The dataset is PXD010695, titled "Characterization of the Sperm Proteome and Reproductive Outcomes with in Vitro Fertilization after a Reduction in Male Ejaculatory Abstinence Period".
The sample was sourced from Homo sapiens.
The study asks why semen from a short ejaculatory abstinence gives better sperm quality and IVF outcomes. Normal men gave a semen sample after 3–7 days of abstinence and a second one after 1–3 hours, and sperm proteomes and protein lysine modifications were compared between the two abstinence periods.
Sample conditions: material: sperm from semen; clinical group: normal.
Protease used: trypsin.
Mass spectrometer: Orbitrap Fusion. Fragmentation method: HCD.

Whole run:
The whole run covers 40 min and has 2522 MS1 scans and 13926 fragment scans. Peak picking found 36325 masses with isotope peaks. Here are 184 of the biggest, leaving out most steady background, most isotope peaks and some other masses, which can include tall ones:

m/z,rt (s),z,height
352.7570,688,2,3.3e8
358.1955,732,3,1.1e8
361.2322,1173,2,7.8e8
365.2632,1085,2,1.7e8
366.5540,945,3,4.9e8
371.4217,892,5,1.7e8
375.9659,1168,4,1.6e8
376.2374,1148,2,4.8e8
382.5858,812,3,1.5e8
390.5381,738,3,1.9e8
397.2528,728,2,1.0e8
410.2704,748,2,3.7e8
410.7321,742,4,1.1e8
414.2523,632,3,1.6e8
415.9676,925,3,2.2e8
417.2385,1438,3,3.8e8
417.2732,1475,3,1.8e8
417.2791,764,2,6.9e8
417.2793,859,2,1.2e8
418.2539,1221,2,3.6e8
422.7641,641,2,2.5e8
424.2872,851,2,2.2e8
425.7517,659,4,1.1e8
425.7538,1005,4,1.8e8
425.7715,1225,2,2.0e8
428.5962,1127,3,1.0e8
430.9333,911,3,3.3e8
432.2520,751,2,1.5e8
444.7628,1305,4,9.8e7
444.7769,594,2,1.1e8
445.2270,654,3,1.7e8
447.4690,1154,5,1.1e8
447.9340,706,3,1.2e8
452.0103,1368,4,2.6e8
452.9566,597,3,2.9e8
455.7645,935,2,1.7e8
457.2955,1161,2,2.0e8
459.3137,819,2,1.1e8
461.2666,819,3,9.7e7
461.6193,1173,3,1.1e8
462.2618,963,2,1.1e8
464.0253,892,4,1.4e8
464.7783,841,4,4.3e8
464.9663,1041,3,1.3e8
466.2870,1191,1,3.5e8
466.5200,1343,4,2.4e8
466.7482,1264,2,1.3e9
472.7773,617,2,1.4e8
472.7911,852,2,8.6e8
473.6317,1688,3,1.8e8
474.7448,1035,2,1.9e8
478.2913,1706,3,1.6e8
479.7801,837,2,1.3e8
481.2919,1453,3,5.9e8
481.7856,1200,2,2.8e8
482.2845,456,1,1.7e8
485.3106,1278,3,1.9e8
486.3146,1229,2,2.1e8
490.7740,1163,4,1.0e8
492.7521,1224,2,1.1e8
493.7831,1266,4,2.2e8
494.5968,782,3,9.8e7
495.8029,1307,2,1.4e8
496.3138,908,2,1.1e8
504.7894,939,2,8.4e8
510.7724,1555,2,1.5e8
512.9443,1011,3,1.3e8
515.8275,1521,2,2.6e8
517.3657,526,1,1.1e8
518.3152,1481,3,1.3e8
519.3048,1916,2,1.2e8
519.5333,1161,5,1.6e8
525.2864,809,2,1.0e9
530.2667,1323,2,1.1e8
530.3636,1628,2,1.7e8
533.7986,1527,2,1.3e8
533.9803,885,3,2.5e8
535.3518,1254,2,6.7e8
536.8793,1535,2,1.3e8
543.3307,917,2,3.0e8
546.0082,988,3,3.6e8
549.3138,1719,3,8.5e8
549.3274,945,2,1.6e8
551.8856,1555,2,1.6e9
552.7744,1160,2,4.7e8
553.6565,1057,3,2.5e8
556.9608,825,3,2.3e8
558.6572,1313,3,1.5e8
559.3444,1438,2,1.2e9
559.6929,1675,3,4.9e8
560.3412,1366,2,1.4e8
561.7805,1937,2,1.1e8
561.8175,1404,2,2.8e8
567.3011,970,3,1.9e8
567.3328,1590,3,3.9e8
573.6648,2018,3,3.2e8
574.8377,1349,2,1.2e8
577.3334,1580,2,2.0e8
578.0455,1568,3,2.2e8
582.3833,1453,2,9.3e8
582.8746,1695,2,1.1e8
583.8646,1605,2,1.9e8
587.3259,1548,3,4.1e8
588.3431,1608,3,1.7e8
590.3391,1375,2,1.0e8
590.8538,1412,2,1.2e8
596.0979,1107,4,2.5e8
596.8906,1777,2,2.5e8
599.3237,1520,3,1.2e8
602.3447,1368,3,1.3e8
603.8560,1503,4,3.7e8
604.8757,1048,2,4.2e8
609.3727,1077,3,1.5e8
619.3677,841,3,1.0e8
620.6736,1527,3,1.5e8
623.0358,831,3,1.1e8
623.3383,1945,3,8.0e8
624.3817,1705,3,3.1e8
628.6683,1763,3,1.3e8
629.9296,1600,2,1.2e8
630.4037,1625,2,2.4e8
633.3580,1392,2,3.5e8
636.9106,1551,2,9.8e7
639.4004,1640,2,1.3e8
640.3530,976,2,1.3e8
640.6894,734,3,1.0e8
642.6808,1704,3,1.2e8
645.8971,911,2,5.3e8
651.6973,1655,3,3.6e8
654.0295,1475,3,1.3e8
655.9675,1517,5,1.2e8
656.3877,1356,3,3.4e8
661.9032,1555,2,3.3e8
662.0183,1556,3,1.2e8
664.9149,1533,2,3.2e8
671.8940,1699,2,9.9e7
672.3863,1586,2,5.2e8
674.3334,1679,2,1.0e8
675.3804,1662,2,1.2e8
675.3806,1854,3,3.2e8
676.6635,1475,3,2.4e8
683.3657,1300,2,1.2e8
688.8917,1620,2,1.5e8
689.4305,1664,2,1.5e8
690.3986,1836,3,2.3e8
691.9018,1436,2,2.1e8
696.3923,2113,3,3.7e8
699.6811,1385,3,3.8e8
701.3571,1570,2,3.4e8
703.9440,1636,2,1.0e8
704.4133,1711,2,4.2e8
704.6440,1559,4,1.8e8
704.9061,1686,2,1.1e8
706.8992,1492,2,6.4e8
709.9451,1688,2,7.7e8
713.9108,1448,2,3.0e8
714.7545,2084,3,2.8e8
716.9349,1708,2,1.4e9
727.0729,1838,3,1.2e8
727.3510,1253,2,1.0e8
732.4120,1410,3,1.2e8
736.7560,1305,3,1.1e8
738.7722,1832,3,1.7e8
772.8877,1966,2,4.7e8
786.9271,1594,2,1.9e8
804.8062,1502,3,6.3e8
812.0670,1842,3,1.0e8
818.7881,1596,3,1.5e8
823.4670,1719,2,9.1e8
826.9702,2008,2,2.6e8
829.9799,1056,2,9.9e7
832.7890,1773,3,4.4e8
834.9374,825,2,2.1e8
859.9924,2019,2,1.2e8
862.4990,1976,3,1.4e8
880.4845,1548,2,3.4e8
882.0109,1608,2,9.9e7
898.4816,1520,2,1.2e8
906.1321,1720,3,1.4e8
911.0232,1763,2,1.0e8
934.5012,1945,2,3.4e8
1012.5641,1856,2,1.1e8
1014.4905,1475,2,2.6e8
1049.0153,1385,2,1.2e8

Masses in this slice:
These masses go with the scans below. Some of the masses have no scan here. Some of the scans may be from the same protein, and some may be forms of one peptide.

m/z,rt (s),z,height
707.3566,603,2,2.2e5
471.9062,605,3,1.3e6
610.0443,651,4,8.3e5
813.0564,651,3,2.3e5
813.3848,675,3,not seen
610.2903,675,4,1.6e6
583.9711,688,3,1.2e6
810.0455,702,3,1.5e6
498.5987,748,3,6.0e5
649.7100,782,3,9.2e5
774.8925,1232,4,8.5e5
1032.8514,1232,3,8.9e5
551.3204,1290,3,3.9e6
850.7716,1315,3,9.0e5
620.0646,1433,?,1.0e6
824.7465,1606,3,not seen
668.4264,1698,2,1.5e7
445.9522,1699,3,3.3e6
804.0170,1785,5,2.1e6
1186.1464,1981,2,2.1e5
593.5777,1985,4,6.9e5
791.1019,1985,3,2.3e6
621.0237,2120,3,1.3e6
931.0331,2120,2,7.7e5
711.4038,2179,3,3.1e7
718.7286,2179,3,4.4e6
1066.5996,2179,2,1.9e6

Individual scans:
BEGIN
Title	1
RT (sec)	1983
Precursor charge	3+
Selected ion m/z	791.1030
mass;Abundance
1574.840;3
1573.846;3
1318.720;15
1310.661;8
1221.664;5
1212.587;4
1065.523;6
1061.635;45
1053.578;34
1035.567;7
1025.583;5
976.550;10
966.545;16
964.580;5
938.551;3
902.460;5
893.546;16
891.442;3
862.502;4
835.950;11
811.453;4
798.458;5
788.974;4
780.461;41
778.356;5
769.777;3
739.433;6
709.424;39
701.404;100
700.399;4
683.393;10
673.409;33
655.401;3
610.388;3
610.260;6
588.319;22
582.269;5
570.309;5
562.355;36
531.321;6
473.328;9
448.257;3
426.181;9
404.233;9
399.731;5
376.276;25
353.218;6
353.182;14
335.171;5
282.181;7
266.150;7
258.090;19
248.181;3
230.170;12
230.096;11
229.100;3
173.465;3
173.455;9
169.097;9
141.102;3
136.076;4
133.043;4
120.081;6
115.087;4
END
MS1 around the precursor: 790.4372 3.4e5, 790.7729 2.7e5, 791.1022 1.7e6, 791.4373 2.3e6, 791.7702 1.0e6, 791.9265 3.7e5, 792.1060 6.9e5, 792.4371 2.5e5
Fragment matches:
mz,ion
120.081,imm. F
133.043,imm. C(cam)
141.102,int. PA-CO
169.097,int. PA
230.096,int. PC(cam)-CO
230.170,cleaved tag
258.090,int. PC(cam)
266.150,int. PPA
282.181,int. PAL
353.182,int. PPAS
353.218,int. PALA
376.276,y1
404.233,b2
426.181,int. PC(cam)PA
531.321,y7^2
562.355,y2
570.309,b4-H2O
588.319,b4
673.409,a5
683.393,b5-H2O
701.404,b5
709.424,y3
780.461,y4
798.458,b6
835.950,y13^2
893.546,y5
938.551,a8
964.580,y6
966.545,b8
1025.583,a9
1035.567,b9-H2O
1053.578,b9
1061.635,y7
1221.664,y8
1310.661,b11
1318.720,y9
1573.846,y12
1574.840,y12 isotope
Interpretation: (tmt)-SSPSLPPASPC(cam)PALAFWK(tmt) (99%)
Protein: Protein MENT (MENT, Q9BUN1)

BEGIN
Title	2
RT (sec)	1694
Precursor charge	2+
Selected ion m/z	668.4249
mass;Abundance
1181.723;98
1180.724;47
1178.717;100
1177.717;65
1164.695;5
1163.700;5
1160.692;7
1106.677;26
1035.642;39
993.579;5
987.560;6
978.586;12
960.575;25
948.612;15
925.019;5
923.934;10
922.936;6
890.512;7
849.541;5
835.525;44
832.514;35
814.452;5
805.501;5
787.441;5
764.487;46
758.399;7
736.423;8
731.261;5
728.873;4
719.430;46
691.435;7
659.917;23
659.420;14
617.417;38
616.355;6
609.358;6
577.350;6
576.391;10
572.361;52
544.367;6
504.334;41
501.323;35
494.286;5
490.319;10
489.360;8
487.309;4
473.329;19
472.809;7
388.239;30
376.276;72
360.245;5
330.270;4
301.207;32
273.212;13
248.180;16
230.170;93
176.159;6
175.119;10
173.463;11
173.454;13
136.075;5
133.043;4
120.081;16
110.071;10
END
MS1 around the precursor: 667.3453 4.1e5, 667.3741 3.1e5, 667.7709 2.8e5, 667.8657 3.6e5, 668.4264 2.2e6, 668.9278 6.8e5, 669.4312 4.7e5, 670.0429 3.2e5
Fragment matches:
mz,ion
120.081,imm. F
230.170,cleaved tag
273.212,a1
301.207,b1
360.245,a2
376.276,y1
388.239,b2
473.329,a3
487.309,y2-NH3
501.323,b3
504.334,y2
544.367,a4
572.361,b4
617.417,y3
659.420,parent-H2O^2
691.435,a5
719.430,b5
764.487,y4
832.514,b6
835.525,y5
948.612,y6
960.575,b7
1035.642,y7
Interpretation: (tmt)-ASLAFLQK(tmt) (99%)
Protein: Platelet-activating factor acetylhydrolase (PLA2G7, Q13093)

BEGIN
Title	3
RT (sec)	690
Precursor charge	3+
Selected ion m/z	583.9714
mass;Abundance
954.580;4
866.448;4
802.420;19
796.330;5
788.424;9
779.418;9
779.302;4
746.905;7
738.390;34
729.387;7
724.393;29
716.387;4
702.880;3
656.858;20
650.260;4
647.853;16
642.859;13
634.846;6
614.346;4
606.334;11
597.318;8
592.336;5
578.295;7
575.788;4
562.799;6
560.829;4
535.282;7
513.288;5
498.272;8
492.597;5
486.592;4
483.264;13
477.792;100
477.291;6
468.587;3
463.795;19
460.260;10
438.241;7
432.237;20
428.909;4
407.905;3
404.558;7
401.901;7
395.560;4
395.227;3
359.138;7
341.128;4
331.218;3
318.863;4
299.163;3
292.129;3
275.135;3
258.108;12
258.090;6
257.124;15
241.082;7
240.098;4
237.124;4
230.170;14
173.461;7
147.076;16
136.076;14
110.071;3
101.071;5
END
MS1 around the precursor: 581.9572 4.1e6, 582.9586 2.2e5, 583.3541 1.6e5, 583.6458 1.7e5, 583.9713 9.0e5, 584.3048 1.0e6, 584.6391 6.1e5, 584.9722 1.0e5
Fragment matches:
mz,ion
101.071,imm. Q
110.071,imm. H
136.076,imm. Y
147.076,y1
230.170,cleaved tag
257.124,y2-H2O
258.090,int. PC(cam)
258.108,y2-NH3
275.135,y2
292.129,int. YQ
299.163,b3^2
331.218,b1
341.128,int. PC(cam)T-H2O
359.138,int. PC(cam)T
460.260,b2
477.792,b4^2
578.295,parent-NH3^3
597.318,b3
606.334,b6^2
647.853,b7-H2O^2
650.260,int. PC(cam)TYQ
656.858,b7^2
729.387,b8-H2O^2
738.390,b8^2
779.302,y6-NH3
796.330,y6
802.420,b9^2
954.580,b4
Interpretation: (tmt)-TEHK(tmt)PC(cam)TYQQ (99%)
Protein: Protein MENT (MENT, Q9BUN1)

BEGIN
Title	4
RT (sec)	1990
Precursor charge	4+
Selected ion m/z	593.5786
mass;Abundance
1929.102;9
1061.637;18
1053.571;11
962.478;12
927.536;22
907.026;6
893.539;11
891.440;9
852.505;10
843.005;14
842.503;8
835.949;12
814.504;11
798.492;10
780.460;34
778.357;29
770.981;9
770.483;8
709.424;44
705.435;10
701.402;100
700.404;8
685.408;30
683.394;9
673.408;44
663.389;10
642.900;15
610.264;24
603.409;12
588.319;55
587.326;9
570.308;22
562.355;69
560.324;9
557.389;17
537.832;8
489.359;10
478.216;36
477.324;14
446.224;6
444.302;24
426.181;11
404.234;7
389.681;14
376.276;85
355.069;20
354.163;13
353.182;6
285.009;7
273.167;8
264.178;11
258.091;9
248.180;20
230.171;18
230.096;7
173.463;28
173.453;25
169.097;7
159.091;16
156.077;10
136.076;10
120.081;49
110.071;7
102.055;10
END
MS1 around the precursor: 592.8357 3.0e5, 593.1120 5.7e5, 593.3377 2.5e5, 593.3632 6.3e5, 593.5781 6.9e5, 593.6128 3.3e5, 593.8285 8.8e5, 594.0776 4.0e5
Same neutral mass as scan 1, at another charge and at about the same time. Shared peaks include scan 1's b9, y1, y2, y3, y4, y5, y7 and y13^2.
Fragment matches:
mz,ion
120.081,imm. F
159.091,imm. W
169.097,int. PA
230.096,int. PC(cam)-CO
230.171,cleaved tag
258.091,int. PC(cam)
273.167,y2-NH3^2
353.182,int. PPAS
376.276,y1
404.234,b2
426.181,int. PC(cam)PA
560.324,a4
562.355,y2
570.308,b4-H2O
588.319,b4
610.264,int. PPASPC(cam)
673.408,a5
683.394,b5-H2O
701.402,b5
709.424,y3
780.460,y4
835.949,y13^2
893.539,y5
1053.571,b9
1061.637,y7
Interpretation: (tmt)-SSPSLPPASPC(cam)PALAFWK(tmt) (99%)
Protein: Protein MENT (MENT, Q9BUN1)
Likely also present: (tmt)-VLDQIEFLDTK(tmt), 3+, precursor 593.68. Ions: y2 477.324, b4 685.408, y4 705.435, b5 798.492, y5 852.505, b6 927.536

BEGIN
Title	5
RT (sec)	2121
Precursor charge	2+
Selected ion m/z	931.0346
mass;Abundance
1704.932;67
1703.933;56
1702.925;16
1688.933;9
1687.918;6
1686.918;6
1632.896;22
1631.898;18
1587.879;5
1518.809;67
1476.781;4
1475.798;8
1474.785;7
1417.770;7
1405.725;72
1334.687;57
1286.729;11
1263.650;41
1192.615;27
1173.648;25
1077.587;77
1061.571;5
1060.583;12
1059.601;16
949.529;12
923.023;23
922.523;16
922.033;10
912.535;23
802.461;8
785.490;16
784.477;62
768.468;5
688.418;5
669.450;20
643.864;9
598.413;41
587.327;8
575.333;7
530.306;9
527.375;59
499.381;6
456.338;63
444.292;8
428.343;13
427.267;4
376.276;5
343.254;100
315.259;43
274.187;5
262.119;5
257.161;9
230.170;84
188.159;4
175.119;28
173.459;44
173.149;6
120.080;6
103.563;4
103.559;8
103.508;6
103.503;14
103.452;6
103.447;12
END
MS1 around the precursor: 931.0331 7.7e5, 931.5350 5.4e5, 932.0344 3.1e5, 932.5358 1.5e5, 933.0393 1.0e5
Fragment matches:
mz,ion
120.080,imm. F
175.119,y1
230.170,cleaved tag
257.161,y2-NH3
262.119,int. FN
274.187,y2
315.259,a1
343.254,b1
427.267,y4-NH3
428.343,a2
444.292,y4
456.338,b2
499.381,a3
527.375,b3
575.333,y5
598.413,b4
669.450,b5
688.418,y6
784.477,b6
802.461,y7
912.535,b7
922.033,parent-H2O^2
922.523,parent-NH3^2
923.023,parent-NH3^2 isotope
949.529,y8
1059.601,b8
1077.587,y9
1173.648,b9
1192.615,y10
1263.650,y11
1286.729,b10
1334.687,y12
1405.725,y13
1417.770,b11
1474.785,b12
1475.798,b12 isotope
1518.809,y14
1587.879,b13
Interpretation: (tmt)-LLAAADQFNIMGIVR (99%)
Protein: Kelch-like protein 10 (KLHL10, Q6JEL2)

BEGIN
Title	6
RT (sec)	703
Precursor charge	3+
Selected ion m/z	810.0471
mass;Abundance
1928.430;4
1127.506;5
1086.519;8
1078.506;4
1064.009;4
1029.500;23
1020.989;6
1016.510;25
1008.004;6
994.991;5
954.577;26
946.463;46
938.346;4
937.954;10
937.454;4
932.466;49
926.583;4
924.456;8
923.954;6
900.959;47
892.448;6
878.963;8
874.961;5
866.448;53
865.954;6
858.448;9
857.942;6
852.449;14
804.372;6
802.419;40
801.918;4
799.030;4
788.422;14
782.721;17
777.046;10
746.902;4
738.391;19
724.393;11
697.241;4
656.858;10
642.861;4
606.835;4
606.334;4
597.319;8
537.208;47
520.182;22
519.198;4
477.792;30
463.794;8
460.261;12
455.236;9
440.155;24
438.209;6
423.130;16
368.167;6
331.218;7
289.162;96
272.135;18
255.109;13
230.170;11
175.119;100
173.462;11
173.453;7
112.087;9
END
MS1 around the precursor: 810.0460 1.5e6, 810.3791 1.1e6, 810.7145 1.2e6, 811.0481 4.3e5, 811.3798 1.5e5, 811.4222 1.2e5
Against scan 3, this peptide measures about 678.23 Da heavier. Shared peaks include that scan's b2, b3, b4, b4^2, b6^2, b7^2, b8^2 and b9^2.
Fragment matches:
mz,ion
112.087,imm. R-NH3
175.119,y1
230.170,cleaved tag
272.135,y2-NH3
289.162,y2
331.218,b1
423.130,y3-NH3
440.155,y3
460.261,b2
477.792,b4^2
519.198,y4-H2O
520.182,y4-NH3
537.208,y4
597.319,b3
606.334,b6^2
606.835,b6^2 isotope
656.858,b7^2
697.241,y5
738.391,b8^2
802.419,b9^2
804.372,parent-NH3^3
857.942,b10-NH3^2
858.448,b10-NH3^2 isotope
866.448,b10^2
926.583,a4
937.454,b11-H2O^2
937.954,b11-NH3^2
946.463,b11^2
954.577,b4
994.991,b12^2
1127.506,b14^2
Interpretation: (tmt)-TEHK(tmt)PC(cam)TYQQC(cam)PC(triox)NR (90%)
Protein: Protein MENT (MENT, Q9BUN1)

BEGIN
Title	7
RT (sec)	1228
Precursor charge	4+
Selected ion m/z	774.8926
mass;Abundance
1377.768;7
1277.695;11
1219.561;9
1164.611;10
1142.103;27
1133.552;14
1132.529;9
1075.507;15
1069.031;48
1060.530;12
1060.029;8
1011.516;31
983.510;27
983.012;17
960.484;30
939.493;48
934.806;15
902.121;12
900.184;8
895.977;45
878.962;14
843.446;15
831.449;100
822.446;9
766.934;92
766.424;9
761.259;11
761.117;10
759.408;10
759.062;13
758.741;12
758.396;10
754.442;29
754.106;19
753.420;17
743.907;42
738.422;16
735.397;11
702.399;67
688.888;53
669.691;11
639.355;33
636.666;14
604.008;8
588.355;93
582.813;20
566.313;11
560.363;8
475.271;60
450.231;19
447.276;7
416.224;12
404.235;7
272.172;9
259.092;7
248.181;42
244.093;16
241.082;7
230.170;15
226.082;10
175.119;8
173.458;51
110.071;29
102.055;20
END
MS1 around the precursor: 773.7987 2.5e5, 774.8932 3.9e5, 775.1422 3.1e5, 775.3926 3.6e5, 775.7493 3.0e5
Fragment matches:
mz,ion
102.055,imm. E
175.119,y1
226.082,int. NE-H2O
230.170,cleaved tag
241.082,int. EE-H2O
244.093,int. NE
259.092,int. EE
404.235,b2
447.276,a3
450.231,y4
475.271,b3
560.363,a4
582.813,y9^2
588.355,b4
639.355,y10^2
688.888,y11^2
702.399,b5
738.422,y12^2
766.934,y13^2
822.446,y14-H2O^2
831.449,b6
895.977,y15^2
939.493,y16^2
960.484,b7
983.012,y17^2
983.510,y17^2 isotope
1011.516,y18^2
1060.029,y19-H2O^2
1060.530,y19-H2O^2 isotope
1069.031,y19^2
1075.507,b8
1132.529,b9
1133.552,y20^2
1164.611,y9
1219.561,b10
1277.695,y10
Interpretation: (tmt)-SSAINEEDGSSEEGVVINAGK(tmt)DSTSR (99%)
Protein: Protein MENT (MENT, Q9BUN1)

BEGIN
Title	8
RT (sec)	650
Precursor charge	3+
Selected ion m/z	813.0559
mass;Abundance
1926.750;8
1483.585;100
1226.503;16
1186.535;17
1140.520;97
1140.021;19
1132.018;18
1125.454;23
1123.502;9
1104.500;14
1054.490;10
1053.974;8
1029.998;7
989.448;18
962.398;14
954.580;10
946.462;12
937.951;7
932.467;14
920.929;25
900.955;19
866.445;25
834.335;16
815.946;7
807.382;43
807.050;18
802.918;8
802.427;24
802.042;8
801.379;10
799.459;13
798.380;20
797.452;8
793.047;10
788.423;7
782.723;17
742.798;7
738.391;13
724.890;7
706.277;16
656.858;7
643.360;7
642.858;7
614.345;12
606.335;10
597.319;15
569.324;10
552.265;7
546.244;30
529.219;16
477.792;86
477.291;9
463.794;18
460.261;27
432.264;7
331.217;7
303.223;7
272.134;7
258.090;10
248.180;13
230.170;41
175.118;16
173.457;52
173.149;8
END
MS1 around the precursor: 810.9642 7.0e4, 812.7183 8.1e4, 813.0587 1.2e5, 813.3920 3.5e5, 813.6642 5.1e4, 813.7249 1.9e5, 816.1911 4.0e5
Compared with scan 6, the neutral mass is about 9.03 Da heavier. Recurring here: scan 6's b4^2, b6^2, b7^2, b8^2, b9^2, b10^2, b11^2 and y1. Moved by the same mass, divided by the ion's charge: scan 6's b14^2 to 1132.018, y4 to 546.244, y5 to 706.277.
Fragment matches:
mz,ion
175.118,y1
230.170,cleaved tag
258.090,int. PC(cam)
272.134,y2-NH3
303.223,a1
331.217,b1
432.264,a2
460.261,b2
477.792,b4^2
529.219,y4-NH3
546.244,y4
569.324,a3
597.319,b3
606.335,b6^2
656.858,b7^2
706.277,y5
738.391,b8^2
802.427,b9^2
807.050,parent-H2O^3
807.382,parent-NH3^3
834.335,y6
866.445,b10^2
920.929,y12^2
937.951,b11-NH3^2
946.462,b11^2
954.580,b4
962.398,y7
989.448,y13^2
1053.974,y14^2
1123.502,b14-NH3^2
1125.454,y8
1132.018,b14^2
1226.503,y9
1483.585,y11
Interpretation: (tmt)-TEHK(tmt)PC(cam)TYQQC(cam)PC(cam)NR (99%)
Protein: Protein MENT (MENT, Q9BUN1)

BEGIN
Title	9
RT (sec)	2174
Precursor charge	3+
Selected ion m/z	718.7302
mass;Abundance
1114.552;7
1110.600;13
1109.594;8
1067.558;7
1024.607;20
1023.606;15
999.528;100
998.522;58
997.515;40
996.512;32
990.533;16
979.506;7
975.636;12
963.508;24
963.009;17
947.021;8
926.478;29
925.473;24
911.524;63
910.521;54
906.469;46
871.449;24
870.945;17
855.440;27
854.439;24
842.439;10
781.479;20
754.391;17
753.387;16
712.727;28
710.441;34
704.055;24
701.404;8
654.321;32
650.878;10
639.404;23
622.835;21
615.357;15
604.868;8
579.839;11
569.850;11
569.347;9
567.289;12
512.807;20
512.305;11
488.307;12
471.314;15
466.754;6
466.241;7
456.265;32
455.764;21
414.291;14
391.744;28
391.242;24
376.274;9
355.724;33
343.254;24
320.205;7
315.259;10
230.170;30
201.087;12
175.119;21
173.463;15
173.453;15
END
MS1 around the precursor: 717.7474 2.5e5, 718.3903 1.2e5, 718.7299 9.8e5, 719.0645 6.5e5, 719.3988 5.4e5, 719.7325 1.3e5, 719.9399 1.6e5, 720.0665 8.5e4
Fragment matches: none made
Interpretation: not identified

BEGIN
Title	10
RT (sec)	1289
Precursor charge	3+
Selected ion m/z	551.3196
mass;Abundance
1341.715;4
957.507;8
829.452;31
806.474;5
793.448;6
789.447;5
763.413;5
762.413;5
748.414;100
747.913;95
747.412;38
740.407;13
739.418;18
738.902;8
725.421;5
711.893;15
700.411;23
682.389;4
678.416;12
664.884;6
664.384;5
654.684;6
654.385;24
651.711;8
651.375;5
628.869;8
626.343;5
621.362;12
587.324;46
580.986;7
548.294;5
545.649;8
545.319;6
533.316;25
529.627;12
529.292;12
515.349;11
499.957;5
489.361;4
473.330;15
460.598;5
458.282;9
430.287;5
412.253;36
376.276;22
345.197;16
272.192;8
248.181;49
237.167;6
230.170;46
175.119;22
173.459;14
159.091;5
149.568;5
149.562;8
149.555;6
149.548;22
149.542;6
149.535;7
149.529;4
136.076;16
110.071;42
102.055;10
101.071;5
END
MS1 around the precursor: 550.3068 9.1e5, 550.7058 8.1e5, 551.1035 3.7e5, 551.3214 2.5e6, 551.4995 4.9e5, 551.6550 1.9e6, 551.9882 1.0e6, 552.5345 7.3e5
Fragment matches:
mz,ion
101.071,imm. Q
102.055,imm. E
136.076,imm. Y
175.119,y1
230.170,cleaved tag
345.197,b1
412.253,y4^2
430.287,a2
458.282,b2
515.349,y2-NH3
533.316,y6^2
545.319,parent-H2O^3
545.649,parent-NH3^3
587.324,b3
654.385,y8^2
678.416,y3-NH3
700.411,b4
739.418,b8^2
806.474,y4-NH3
829.452,b5
957.507,b6
Interpretation: (tmt)-DLELEQYK(tmt)R (99%)
Protein: Cytoplasmic dynein 2 light intermediate chain 1 (DYNC2LI1, Q8TCX1)

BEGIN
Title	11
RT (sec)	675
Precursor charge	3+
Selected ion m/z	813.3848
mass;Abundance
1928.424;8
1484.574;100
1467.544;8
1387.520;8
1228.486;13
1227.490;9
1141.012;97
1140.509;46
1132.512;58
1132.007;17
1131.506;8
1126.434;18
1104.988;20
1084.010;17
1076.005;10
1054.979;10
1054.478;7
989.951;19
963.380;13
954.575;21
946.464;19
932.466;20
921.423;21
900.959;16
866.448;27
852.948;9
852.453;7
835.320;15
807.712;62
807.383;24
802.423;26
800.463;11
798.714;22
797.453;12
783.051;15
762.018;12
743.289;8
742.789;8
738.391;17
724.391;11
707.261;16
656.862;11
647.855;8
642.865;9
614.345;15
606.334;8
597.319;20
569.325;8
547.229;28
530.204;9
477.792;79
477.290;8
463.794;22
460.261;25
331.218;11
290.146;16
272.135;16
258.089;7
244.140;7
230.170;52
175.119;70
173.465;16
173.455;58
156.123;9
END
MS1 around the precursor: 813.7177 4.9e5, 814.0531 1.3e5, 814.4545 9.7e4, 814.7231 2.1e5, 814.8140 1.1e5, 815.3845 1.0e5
Compared with scan 8, this peptide measures about 0.99 Da heavier. Shared peaks include that scan's b4^2, b6^2, b7^2, b8^2, b9^2, b10^2, b11^2 and y1. Moved by the same mass, divided by the ion's charge: scan 8's b14^2 to 1132.512, y4 to 547.229, y5 to 707.261, y6 to 835.320, y7 to 963.380.
Fragment matches:
mz,ion
175.119,y1
230.170,cleaved tag
258.089,int. PC(cam)
272.135,y2-H2O
290.146,y2
331.218,b1
460.261,b2
477.792,b4^2
530.204,y4-NH3
547.229,y4
569.325,a3
597.319,b3
606.334,b6^2
647.855,b7-H2O^2
656.862,b7^2
707.261,y5
738.391,b8^2
742.789,y11^2
743.289,y11^2 isotope
802.423,b9^2
807.383,parent-H2O^3
807.712,parent-NH3^3
835.320,y6
866.448,b10^2
921.423,y12^2
946.464,b11^2
954.575,b4
963.380,y7
989.951,y13^2
1054.478,y14^2
1054.979,y14^2 isotope
1126.434,y8
1132.512,b14^2
1227.490,y9
1228.486,y9 isotope
1387.520,y10
1467.544,y11-NH3
1484.574,y11
Interpretation: (tmt)-TEHK(tmt)PC(cam)TYQQC(cam)PC(cam)N(deam)R (99%)
Protein: Protein MENT (MENT, Q9BUN1)

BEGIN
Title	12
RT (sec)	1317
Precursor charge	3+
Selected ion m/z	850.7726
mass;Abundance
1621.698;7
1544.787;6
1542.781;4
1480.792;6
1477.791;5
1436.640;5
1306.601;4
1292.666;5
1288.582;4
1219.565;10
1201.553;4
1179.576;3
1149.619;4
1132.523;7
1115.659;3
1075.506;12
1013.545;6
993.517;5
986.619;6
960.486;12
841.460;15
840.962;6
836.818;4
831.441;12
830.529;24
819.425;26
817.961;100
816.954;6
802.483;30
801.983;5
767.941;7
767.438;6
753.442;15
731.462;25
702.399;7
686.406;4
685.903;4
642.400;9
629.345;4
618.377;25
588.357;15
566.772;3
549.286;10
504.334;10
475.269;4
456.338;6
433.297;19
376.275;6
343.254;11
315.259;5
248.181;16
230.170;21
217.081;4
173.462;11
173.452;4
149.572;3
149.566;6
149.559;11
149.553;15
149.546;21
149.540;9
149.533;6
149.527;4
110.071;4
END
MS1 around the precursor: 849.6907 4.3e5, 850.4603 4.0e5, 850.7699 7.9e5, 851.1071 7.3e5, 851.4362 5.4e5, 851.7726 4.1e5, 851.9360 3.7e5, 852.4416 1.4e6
Relative to scan 7, this peptide measures about 546.25 Da lighter. The peaks in common include that scan's b3, b4, b5, b6, b7, b8, b9 and b10. Moved by the same mass: scan 7's y9 to 618.377 (y4 here), y10 to 731.462 (y5 here).
Fragment matches:
mz,ion
230.170,cleaved tag
376.275,y1
433.297,y2
475.269,b3
504.334,y3
588.357,b4
618.377,y4
702.399,b5
731.462,y5
830.529,y6
831.441,b6
960.486,b7
986.619,y8
1075.506,b8
1115.659,y9
1132.523,b9
1201.553,b10-H2O
1219.565,b10
1288.582,b11-H2O
1306.601,b11
1621.698,b14
Interpretation: (tmt)-SSAINEEDGSSEEGVVINAGK(tmt) (99%)
Protein: Protein MENT (MENT, Q9BUN1)

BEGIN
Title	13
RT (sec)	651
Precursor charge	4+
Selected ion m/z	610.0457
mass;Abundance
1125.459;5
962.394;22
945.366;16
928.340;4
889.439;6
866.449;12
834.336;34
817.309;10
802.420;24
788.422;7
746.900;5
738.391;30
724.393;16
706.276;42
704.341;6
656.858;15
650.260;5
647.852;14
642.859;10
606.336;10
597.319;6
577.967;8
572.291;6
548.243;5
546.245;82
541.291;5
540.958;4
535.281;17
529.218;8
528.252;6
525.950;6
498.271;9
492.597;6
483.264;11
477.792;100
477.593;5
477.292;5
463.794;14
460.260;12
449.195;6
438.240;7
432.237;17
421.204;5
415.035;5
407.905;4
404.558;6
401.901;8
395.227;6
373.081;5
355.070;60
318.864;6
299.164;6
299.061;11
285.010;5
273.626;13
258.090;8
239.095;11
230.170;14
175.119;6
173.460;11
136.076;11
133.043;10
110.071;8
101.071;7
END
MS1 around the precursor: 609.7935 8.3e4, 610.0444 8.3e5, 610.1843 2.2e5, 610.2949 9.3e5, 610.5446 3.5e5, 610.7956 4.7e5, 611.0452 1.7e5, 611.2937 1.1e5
The same neutral mass as scan 8, in a different charge state and at about the same time. The peaks in common include that scan's b9^2, b10^2, y1, y4, y5, y6, y7 and y8.
Fragment matches:
mz,ion
101.071,imm. Q
110.071,imm. H
133.043,imm. C(cam)
136.076,imm. Y
175.119,y1
230.170,cleaved tag
258.090,int. PC(cam)
273.626,y4^2
299.164,b3^2
318.864,b4^3
404.558,b6^3
438.240,b7^3
449.195,y3
460.260,b2
477.792,b4^2
492.597,b8^3
529.218,y4-NH3
535.281,b9^3
546.245,y4
577.967,b10^3
597.319,b3
606.336,b6^2
647.852,b7-H2O^2
650.260,int. PC(cam)TYQ
656.858,b7^2
706.276,y5
738.391,b8^2
802.420,b9^2
817.309,y6-NH3
834.336,y6
866.449,b10^2
945.366,y7-NH3
962.394,y7
1125.459,y8
Interpretation: (tmt)-TEHK(tmt)PC(cam)TYQQC(cam)PC(cam)NR (99%)
Protein: Protein MENT (MENT, Q9BUN1)

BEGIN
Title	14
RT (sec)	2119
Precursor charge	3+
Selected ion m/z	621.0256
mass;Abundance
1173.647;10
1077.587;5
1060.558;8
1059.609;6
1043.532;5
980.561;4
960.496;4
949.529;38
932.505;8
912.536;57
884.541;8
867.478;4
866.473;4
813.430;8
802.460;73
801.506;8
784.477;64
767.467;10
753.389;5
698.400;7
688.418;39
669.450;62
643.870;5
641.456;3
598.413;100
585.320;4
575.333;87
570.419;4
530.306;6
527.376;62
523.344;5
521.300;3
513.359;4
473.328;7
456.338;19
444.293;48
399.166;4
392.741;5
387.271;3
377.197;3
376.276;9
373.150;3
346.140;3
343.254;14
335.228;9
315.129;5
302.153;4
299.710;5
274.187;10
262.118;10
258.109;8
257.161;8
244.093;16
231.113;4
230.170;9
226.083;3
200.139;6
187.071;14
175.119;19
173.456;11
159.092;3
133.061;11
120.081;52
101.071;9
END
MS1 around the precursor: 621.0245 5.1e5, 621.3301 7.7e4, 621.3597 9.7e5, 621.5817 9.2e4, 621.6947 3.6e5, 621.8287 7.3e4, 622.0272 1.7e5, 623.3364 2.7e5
The same neutral mass as scan 5, in a different charge state and at about the same time. The peaks in common include scan 5's y1, y2, y4, y5, y6, y7, y8 and y9.
Fragment matches:
mz,ion
101.071,imm. Q
120.081,imm. F
175.119,y1
187.071,int. AD
230.170,cleaved tag
244.093,int. DQ
257.161,y2-NH3
258.109,int. AAD
262.118,int. FN
274.187,y2
302.153,int. IMG
315.129,int. ADQ
343.254,b1
387.271,y3
444.293,y4
456.338,b2
527.376,b3
570.419,a4
575.333,y5
598.413,b4
641.456,a5
669.450,b5
688.418,y6
784.477,b6
802.460,y7
884.541,a7
912.536,b7
932.505,y8-NH3
949.529,y8
1059.609,b8
1060.558,y9-NH3
1077.587,y9
1173.647,b9
Interpretation: (tmt)-LLAAADQFNIMGIVR (99%)
Protein: Kelch-like protein 10 (KLHL10, Q6JEL2)

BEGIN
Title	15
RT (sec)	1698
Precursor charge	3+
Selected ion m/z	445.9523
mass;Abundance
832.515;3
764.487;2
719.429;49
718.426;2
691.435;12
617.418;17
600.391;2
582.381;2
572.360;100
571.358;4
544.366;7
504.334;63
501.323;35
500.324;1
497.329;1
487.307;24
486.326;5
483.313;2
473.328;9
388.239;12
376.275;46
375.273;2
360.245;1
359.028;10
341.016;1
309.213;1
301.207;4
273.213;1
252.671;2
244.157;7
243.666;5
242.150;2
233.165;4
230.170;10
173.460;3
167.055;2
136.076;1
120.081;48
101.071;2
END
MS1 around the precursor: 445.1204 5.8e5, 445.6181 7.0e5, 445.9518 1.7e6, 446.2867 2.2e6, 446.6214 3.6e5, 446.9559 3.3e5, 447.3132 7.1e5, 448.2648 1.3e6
The same neutral mass as scan 2, in a different charge state and at about the same time. The peaks in common include that scan's b3, b4, b5, b6, y1, y2, y3 and y4.
Fragment matches:
mz,ion
101.071,imm. Q
120.081,imm. F
230.170,cleaved tag
242.150,int. LQ
244.157,y2-NH3^2
252.671,y2^2
273.213,a1
301.207,b1
309.213,y3^2
360.245,a2
376.275,y1
388.239,b2
473.328,a3
483.313,b3-H2O
486.326,y2-H2O
487.307,y2-NH3
501.323,b3
504.334,y2
544.366,a4
572.360,b4
600.391,y3-NH3
617.418,y3
691.435,a5
719.429,b5
764.487,y4
832.515,b6
Interpretation: (tmt)-ASLAFLQK(tmt) (99%)
Protein: Platelet-activating factor acetylhydrolase (PLA2G7, Q13093)

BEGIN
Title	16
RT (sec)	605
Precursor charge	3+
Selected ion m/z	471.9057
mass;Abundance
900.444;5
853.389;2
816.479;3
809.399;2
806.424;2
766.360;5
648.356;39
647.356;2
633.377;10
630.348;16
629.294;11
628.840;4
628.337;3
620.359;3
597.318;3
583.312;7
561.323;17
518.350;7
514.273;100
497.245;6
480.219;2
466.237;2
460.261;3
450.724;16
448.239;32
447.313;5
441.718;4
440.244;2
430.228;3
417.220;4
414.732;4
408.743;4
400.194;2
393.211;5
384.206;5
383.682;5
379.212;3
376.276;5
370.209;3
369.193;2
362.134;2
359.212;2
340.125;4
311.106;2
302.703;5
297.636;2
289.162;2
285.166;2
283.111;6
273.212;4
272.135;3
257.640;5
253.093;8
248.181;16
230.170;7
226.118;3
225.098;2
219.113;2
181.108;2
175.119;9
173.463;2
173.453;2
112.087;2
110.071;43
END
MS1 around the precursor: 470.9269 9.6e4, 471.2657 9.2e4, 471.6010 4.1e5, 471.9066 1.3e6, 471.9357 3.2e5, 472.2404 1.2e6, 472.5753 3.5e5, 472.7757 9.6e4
Fragment matches:
mz,ion
110.071,imm. H
112.087,imm. R-NH3
175.119,y1
225.098,int. SH
226.118,int. PQ
230.170,cleaved tag
253.093,int. HD
257.640,y4^2
272.135,y2-NH3
289.162,y2
340.125,int. SHD
383.682,y6^2
384.206,b4-H2O^2
393.211,b4^2
400.194,y3-NH3
417.220,y3
441.718,b5-H2O^2
448.239,b1
450.724,b5^2
466.237,parent-NH3^3
497.245,y4-NH3
514.273,y4
561.323,b2
620.359,a3
629.294,y5
630.348,b3-H2O
648.356,b3
766.360,y6
853.389,y7
900.444,b5
Interpretation: (tmt)-W(diox)ISHDPQNR (90%)
Protein: Kelch-like protein 10 (KLHL10, Q6JEL2)

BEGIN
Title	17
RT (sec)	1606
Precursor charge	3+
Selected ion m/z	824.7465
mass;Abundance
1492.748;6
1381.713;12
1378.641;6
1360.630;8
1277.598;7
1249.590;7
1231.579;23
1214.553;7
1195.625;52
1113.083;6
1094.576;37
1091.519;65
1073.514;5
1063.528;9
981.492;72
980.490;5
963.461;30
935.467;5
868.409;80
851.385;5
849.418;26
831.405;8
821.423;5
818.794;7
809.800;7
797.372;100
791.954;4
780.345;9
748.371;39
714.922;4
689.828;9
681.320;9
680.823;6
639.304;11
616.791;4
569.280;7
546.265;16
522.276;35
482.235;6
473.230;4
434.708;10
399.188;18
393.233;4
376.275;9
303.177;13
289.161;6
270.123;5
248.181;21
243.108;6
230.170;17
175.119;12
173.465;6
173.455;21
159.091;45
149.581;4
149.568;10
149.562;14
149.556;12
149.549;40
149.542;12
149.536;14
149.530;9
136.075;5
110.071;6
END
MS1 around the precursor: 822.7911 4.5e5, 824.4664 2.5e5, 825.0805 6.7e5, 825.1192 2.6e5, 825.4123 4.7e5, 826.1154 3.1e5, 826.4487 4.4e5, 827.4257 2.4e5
Fragment matches:
mz,ion
110.071,imm. H
136.075,imm. Y
159.091,imm. W
175.119,y1
230.170,cleaved tag
243.108,int. NQ
303.177,y2
393.233,b1
399.188,y6^2
434.708,y7^2
522.276,b2
569.280,y4
748.371,b4
780.345,y6-NH3
797.372,y6
821.423,a5
831.405,b5-H2O
849.418,b5
851.385,y7-NH3
868.409,y7
935.467,a6
963.461,b6
981.492,y8
1063.528,a7
1073.514,b7-H2O
1091.519,b7
1094.576,y9
1195.625,y10
1277.598,b8
1360.630,b9-H2O
1378.641,b9
1381.713,y11
1492.748,y12-NH3
Interpretation: (tmt)-YEPETNQWTLIAPMHEQR (99%)
Protein: Kelch-like protein 10 (KLHL10, Q6JEL2)

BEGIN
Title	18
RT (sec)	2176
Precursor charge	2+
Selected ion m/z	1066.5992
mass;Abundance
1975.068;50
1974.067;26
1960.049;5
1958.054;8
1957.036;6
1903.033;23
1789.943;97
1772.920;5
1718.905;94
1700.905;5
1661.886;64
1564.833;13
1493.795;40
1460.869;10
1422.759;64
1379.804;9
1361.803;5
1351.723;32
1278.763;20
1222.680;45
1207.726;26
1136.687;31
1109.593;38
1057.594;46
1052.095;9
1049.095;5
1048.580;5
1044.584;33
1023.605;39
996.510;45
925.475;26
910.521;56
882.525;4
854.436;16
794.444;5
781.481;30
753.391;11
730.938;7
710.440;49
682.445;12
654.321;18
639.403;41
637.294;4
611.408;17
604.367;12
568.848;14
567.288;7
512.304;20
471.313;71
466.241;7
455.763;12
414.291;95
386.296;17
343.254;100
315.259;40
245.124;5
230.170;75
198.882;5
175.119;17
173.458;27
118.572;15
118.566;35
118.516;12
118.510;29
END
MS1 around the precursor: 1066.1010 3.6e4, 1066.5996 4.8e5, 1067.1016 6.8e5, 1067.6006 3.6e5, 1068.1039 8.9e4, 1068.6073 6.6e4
Fragment matches:
mz,ion
175.119,y1
230.170,cleaved tag
245.124,y2-NH3
315.259,a1
343.254,b1
386.296,a2
414.291,b2
466.241,y4
471.313,b3
567.288,y5
611.408,a5
637.294,y6-NH3
639.403,b5
654.321,y6
682.445,a6
710.440,b6
753.391,y7
781.481,b7
854.436,y8
882.525,a8
910.521,b8
925.475,y9
996.510,y10
1023.605,b9
1057.594,parent-H2O^2
1109.593,y11
1136.687,b10
1207.726,b11
1222.680,y12
1278.763,b12
1351.723,y13
1361.803,b13-H2O
1379.804,b13
1422.759,y14
1460.869,b14-H2O
1493.795,y15
1564.833,y16
1661.886,y17
1700.905,y18-H2O
1718.905,y18
1772.920,y19-NH3
1789.943,y19
Interpretation: (tmt)-LAGPAAAELLAATVSTGFSR (99%)
Protein: Protein MENT (MENT, Q9BUN1)

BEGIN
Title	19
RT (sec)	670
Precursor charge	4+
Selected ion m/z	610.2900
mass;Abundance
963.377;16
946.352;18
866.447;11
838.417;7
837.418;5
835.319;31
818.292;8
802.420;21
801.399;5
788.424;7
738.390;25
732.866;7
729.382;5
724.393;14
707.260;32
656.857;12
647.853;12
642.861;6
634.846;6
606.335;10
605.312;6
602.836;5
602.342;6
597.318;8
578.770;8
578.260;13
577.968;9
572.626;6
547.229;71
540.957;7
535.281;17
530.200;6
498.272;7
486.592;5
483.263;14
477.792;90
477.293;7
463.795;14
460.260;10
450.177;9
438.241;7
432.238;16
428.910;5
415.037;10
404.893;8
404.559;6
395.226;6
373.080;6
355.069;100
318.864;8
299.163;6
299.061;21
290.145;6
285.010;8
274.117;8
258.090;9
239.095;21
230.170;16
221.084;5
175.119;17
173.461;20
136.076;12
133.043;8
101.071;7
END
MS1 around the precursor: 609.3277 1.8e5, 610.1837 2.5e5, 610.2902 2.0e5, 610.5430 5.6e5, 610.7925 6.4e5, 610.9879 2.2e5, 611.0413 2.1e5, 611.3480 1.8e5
Same neutral mass as scan 11, at another charge and at about the same time. The peaks in common include that scan's b9^2, b10^2, y1, y2, y4, y5, y6 and y7.
Fragment matches:
mz,ion
101.071,imm. Q
133.043,imm. C(cam)
136.076,imm. Y
175.119,y1
230.170,cleaved tag
258.090,int. PC(cam)
274.117,y4^2
290.145,y2
299.163,b3^2
318.864,b4^3
404.559,b6^3
404.893,b6^3 isotope
438.241,b7^3
450.177,y3
460.260,b2
477.792,b4^2
530.200,y4-NH3
535.281,b9^3
547.229,y4
577.968,b10^3
597.318,b3
606.335,b6^2
647.853,b7-H2O^2
656.857,b7^2
707.260,y5
729.382,b8-H2O^2
738.390,b8^2
802.420,b9^2
818.292,y6-NH3
835.319,y6
866.447,b10^2
946.352,y7-NH3
963.377,y7
Interpretation: (tmt)-TEHK(tmt)PC(cam)TYQQC(cam)PC(cam)N(deam)R (99%)
Protein: Protein MENT (MENT, Q9BUN1)

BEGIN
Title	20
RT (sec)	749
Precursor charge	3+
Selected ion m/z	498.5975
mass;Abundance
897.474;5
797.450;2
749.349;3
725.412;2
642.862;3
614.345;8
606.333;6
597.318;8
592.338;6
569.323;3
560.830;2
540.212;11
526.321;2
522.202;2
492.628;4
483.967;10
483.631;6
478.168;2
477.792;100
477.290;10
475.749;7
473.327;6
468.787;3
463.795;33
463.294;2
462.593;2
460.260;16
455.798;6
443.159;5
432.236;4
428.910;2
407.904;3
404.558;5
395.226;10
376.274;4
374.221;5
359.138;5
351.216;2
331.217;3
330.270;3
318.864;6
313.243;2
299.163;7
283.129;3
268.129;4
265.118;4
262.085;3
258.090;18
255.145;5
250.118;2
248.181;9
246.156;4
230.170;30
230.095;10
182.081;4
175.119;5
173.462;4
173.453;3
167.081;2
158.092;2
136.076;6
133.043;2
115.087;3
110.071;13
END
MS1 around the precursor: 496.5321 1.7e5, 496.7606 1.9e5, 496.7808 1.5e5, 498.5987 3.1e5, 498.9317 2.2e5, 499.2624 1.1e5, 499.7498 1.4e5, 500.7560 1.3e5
Against scan 3, the neutral mass is about 256.12 Da lighter. The peaks in common include scan 3's b1, b2, b3, b3^2, b4^2 and b6^2. Shifted by that mass: scan 3's y6 to 540.212 (y4 here).
Fragment matches:
mz,ion
110.071,imm. H
133.043,imm. C(cam)
136.076,imm. Y
182.081,y1
230.095,int. PC(cam)-CO
230.170,cleaved tag
258.090,int. PC(cam)
262.085,int. C(cam)T
265.118,y2-H2O
283.129,y2
299.163,b3^2
331.217,b1
359.138,int. PC(cam)T
443.159,y3
460.260,b2
468.787,b4-H2O^2
477.792,b4^2
522.202,y4-H2O
526.321,b5^2
540.212,y4
569.323,a3
597.318,b3
606.333,b6^2
897.474,y5
Interpretation: (tmt)-TEHK(tmt)PC(cam)TY (99%)
Protein: Protein MENT (MENT, Q9BUN1)

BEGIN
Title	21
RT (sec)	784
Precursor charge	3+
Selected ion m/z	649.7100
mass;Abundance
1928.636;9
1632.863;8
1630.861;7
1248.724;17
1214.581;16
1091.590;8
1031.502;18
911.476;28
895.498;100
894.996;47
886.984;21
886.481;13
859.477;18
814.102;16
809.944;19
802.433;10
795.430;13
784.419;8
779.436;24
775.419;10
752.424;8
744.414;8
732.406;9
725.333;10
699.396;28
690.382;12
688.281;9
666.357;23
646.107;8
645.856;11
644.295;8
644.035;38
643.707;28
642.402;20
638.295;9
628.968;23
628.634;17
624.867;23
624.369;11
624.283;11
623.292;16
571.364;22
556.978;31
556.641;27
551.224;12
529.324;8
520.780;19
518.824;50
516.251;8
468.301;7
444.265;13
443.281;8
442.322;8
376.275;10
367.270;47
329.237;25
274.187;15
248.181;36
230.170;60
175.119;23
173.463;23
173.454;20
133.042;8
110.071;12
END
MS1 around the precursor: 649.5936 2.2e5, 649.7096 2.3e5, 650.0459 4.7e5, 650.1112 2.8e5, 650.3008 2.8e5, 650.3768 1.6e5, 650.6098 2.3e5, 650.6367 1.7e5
Fragment matches:
mz,ion
230.170,cleaved tag
329.237,b1
367.270,y2^2
376.275,y1
443.281,b2
468.301,y4^2
518.824,y5^2
624.867,y7^2
643.707,parent-H2O^3
644.035,parent-NH3^3
699.396,b4
744.414,y9-NH3^2
809.944,y10^2
911.476,b6
1214.581,b9
1248.724,y7
Interpretation: (tmt)-VNQQPN(deam)TSDK(tmt)K(tmt) (99%)
Protein: Ubiquitin carboxyl-terminal hydrolase 14 (USP14, P54578)

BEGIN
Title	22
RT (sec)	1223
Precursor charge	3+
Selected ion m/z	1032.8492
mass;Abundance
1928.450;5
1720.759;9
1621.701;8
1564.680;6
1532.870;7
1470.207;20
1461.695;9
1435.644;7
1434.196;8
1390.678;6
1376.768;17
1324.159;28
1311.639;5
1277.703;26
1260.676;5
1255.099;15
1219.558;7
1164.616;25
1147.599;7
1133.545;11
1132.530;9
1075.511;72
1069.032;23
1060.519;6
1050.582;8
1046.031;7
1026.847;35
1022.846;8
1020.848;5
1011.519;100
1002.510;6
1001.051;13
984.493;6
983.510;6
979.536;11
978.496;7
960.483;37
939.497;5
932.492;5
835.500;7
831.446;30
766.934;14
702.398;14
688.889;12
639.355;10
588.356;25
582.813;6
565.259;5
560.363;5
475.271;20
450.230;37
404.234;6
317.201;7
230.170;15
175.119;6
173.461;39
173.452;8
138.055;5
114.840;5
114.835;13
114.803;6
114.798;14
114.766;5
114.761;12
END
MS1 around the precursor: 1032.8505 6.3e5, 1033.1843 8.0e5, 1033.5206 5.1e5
The same neutral mass as scan 7, at another charge and at about the same time. Recurring here: that scan's y10, y10^2, y11^2, y13^2, y16^2, y18^2, y19^2 and y20^2.
Fragment matches:
mz,ion
175.119,y1
230.170,cleaved tag
317.201,b1
404.234,b2
450.230,y4
475.271,b3
560.363,a4
565.259,y5
582.813,y9^2
588.356,b4
639.355,y10^2
688.889,y11^2
702.398,b5
766.934,y13^2
831.446,b6
932.492,a7
939.497,y16^2
960.483,b7
979.536,y7
1002.510,y18-H2O^2
1011.519,y18^2
1026.847,parent-H2O^3
1050.582,y8
1060.519,y19-NH3^2
1069.032,y19^2
1075.511,b8
1132.530,b9
1133.545,y20^2
1147.599,y9-NH3
1164.616,y9
1219.558,b10
1255.099,y22^2
1260.676,y10-NH3
1277.703,y10
1311.639,y23^2
1324.159,b22^2
1376.768,y11
1390.678,y25^2
1435.644,b12
1532.870,y13
1564.680,b13
1621.701,b14
1720.759,b15
Interpretation: (tmt)-SSAINEEDGSSEEGVVINAGK(tmt)DSTSR (99%)
Protein: Protein MENT (MENT, Q9BUN1)

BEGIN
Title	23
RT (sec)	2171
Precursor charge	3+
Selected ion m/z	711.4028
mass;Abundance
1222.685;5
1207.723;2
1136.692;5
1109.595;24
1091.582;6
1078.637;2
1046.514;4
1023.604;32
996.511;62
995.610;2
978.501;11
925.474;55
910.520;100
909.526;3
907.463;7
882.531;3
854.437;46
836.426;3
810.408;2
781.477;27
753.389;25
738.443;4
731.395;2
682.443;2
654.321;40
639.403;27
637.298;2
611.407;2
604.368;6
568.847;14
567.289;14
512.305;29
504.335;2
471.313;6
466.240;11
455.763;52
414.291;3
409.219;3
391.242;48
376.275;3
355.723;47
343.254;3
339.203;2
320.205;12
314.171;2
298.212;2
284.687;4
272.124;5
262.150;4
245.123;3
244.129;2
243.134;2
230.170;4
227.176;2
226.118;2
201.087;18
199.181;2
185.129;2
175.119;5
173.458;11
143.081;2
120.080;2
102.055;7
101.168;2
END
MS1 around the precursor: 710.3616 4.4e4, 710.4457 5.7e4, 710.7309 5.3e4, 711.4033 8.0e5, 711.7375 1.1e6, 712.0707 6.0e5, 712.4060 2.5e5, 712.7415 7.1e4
Same neutral mass as scan 18, at another charge and at about the same time. The peaks in common include that scan's y5, y6, y7, y8, y9, y10, y11 and y12.
Fragment matches:
mz,ion
102.055,imm. E
120.080,imm. F
143.081,int. AA
175.119,y1
185.129,int. LA
199.181,int. LL-CO
201.087,int. AE
226.118,int. AGP
227.176,int. LL
230.170,cleaved tag
243.134,int. EL
244.129,int. AAT
245.123,y2-NH3
262.150,y2
272.124,int. AAE
298.212,int. LLA
314.171,int. AEL
343.254,b1
409.219,y3
414.291,b2
466.240,y4
471.313,b3
567.289,y5
611.407,a5
637.298,y6-NH3
639.403,b5
654.321,y6
753.389,y7
781.477,b7
836.426,y8-H2O
854.437,y8
882.531,a8
907.463,y9-H2O
910.520,b8
925.474,y9
978.501,y10-H2O
995.610,a9
996.511,y10
1023.604,b9
1091.582,y11-H2O
1109.595,y11
1136.692,b10
1207.723,b11
1222.685,y12
Interpretation: (tmt)-LAGPAAAELLAATVSTGFSR (99%)
Protein: Protein MENT (MENT, Q9BUN1)

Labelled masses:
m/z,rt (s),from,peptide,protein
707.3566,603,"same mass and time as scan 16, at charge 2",(tmt)-W(diox)ISHDPQNR,KLHL10
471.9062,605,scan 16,(tmt)-W(diox)ISHDPQNR,KLHL10
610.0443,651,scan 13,(tmt)-TEHK(tmt)PC(cam)TYQQC(cam)PC(cam)NR,MENT
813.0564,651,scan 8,(tmt)-TEHK(tmt)PC(cam)TYQQC(cam)PC(cam)NR,MENT
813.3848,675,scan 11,(tmt)-TEHK(tmt)PC(cam)TYQQC(cam)PC(cam)N(deam)R,MENT
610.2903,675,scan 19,(tmt)-TEHK(tmt)PC(cam)TYQQC(cam)PC(cam)N(deam)R,MENT
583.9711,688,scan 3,(tmt)-TEHK(tmt)PC(cam)TYQQ,MENT
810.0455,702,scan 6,(tmt)-TEHK(tmt)PC(cam)TYQQC(cam)PC(triox)NR,MENT
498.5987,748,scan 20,(tmt)-TEHK(tmt)PC(cam)TY,MENT
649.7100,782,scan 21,(tmt)-VNQQPN(deam)TSDK(tmt)K(tmt),USP14
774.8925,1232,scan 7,(tmt)-SSAINEEDGSSEEGVVINAGK(tmt)DSTSR,MENT
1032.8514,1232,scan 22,(tmt)-SSAINEEDGSSEEGVVINAGK(tmt)DSTSR,MENT
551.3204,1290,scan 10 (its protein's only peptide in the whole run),(tmt)-DLELEQYK(tmt)R,DYNC2LI1 (rests on one peptide)
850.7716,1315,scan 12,(tmt)-SSAINEEDGSSEEGVVINAGK(tmt),MENT
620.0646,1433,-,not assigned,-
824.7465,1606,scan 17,(tmt)-YEPETNQWTLIAPMHEQR,KLHL10
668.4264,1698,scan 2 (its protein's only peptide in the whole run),(tmt)-ASLAFLQK(tmt),PLA2G7 (rests on one peptide)
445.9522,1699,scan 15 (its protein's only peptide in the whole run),(tmt)-ASLAFLQK(tmt),PLA2G7 (rests on one peptide)
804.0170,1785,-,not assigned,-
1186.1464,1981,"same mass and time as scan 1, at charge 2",(tmt)-SSPSLPPASPC(cam)PALAFWK(tmt),MENT
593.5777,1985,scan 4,(tmt)-SSPSLPPASPC(cam)PALAFWK(tmt),MENT
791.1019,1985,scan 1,(tmt)-SSPSLPPASPC(cam)PALAFWK(tmt),MENT
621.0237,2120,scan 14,(tmt)-LLAAADQFNIMGIVR,KLHL10
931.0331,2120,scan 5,(tmt)-LLAAADQFNIMGIVR,KLHL10
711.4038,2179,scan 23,(tmt)-LAGPAAAELLAATVSTGFSR,MENT
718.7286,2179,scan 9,not assigned,-
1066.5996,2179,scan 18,(tmt)-LAGPAAAELLAATVSTGFSR,MENT

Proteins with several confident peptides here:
- Scans 1, 3, 4, 6, 7, 8, 11, 12, 13, 18, 19, 20, 22 and 23: 7 peptides of Protein MENT (MENT, Q9BUN1). These scans cover residues 77-122, 243-257 and 296-313 of its 341 residues.
- Scans 5, 14, 16 and 17: 3 peptides of Kelch-like protein 10 (KLHL10, Q6JEL2). These scans cover residues 112-126, 210-218 and 406-423 of its 608 residues.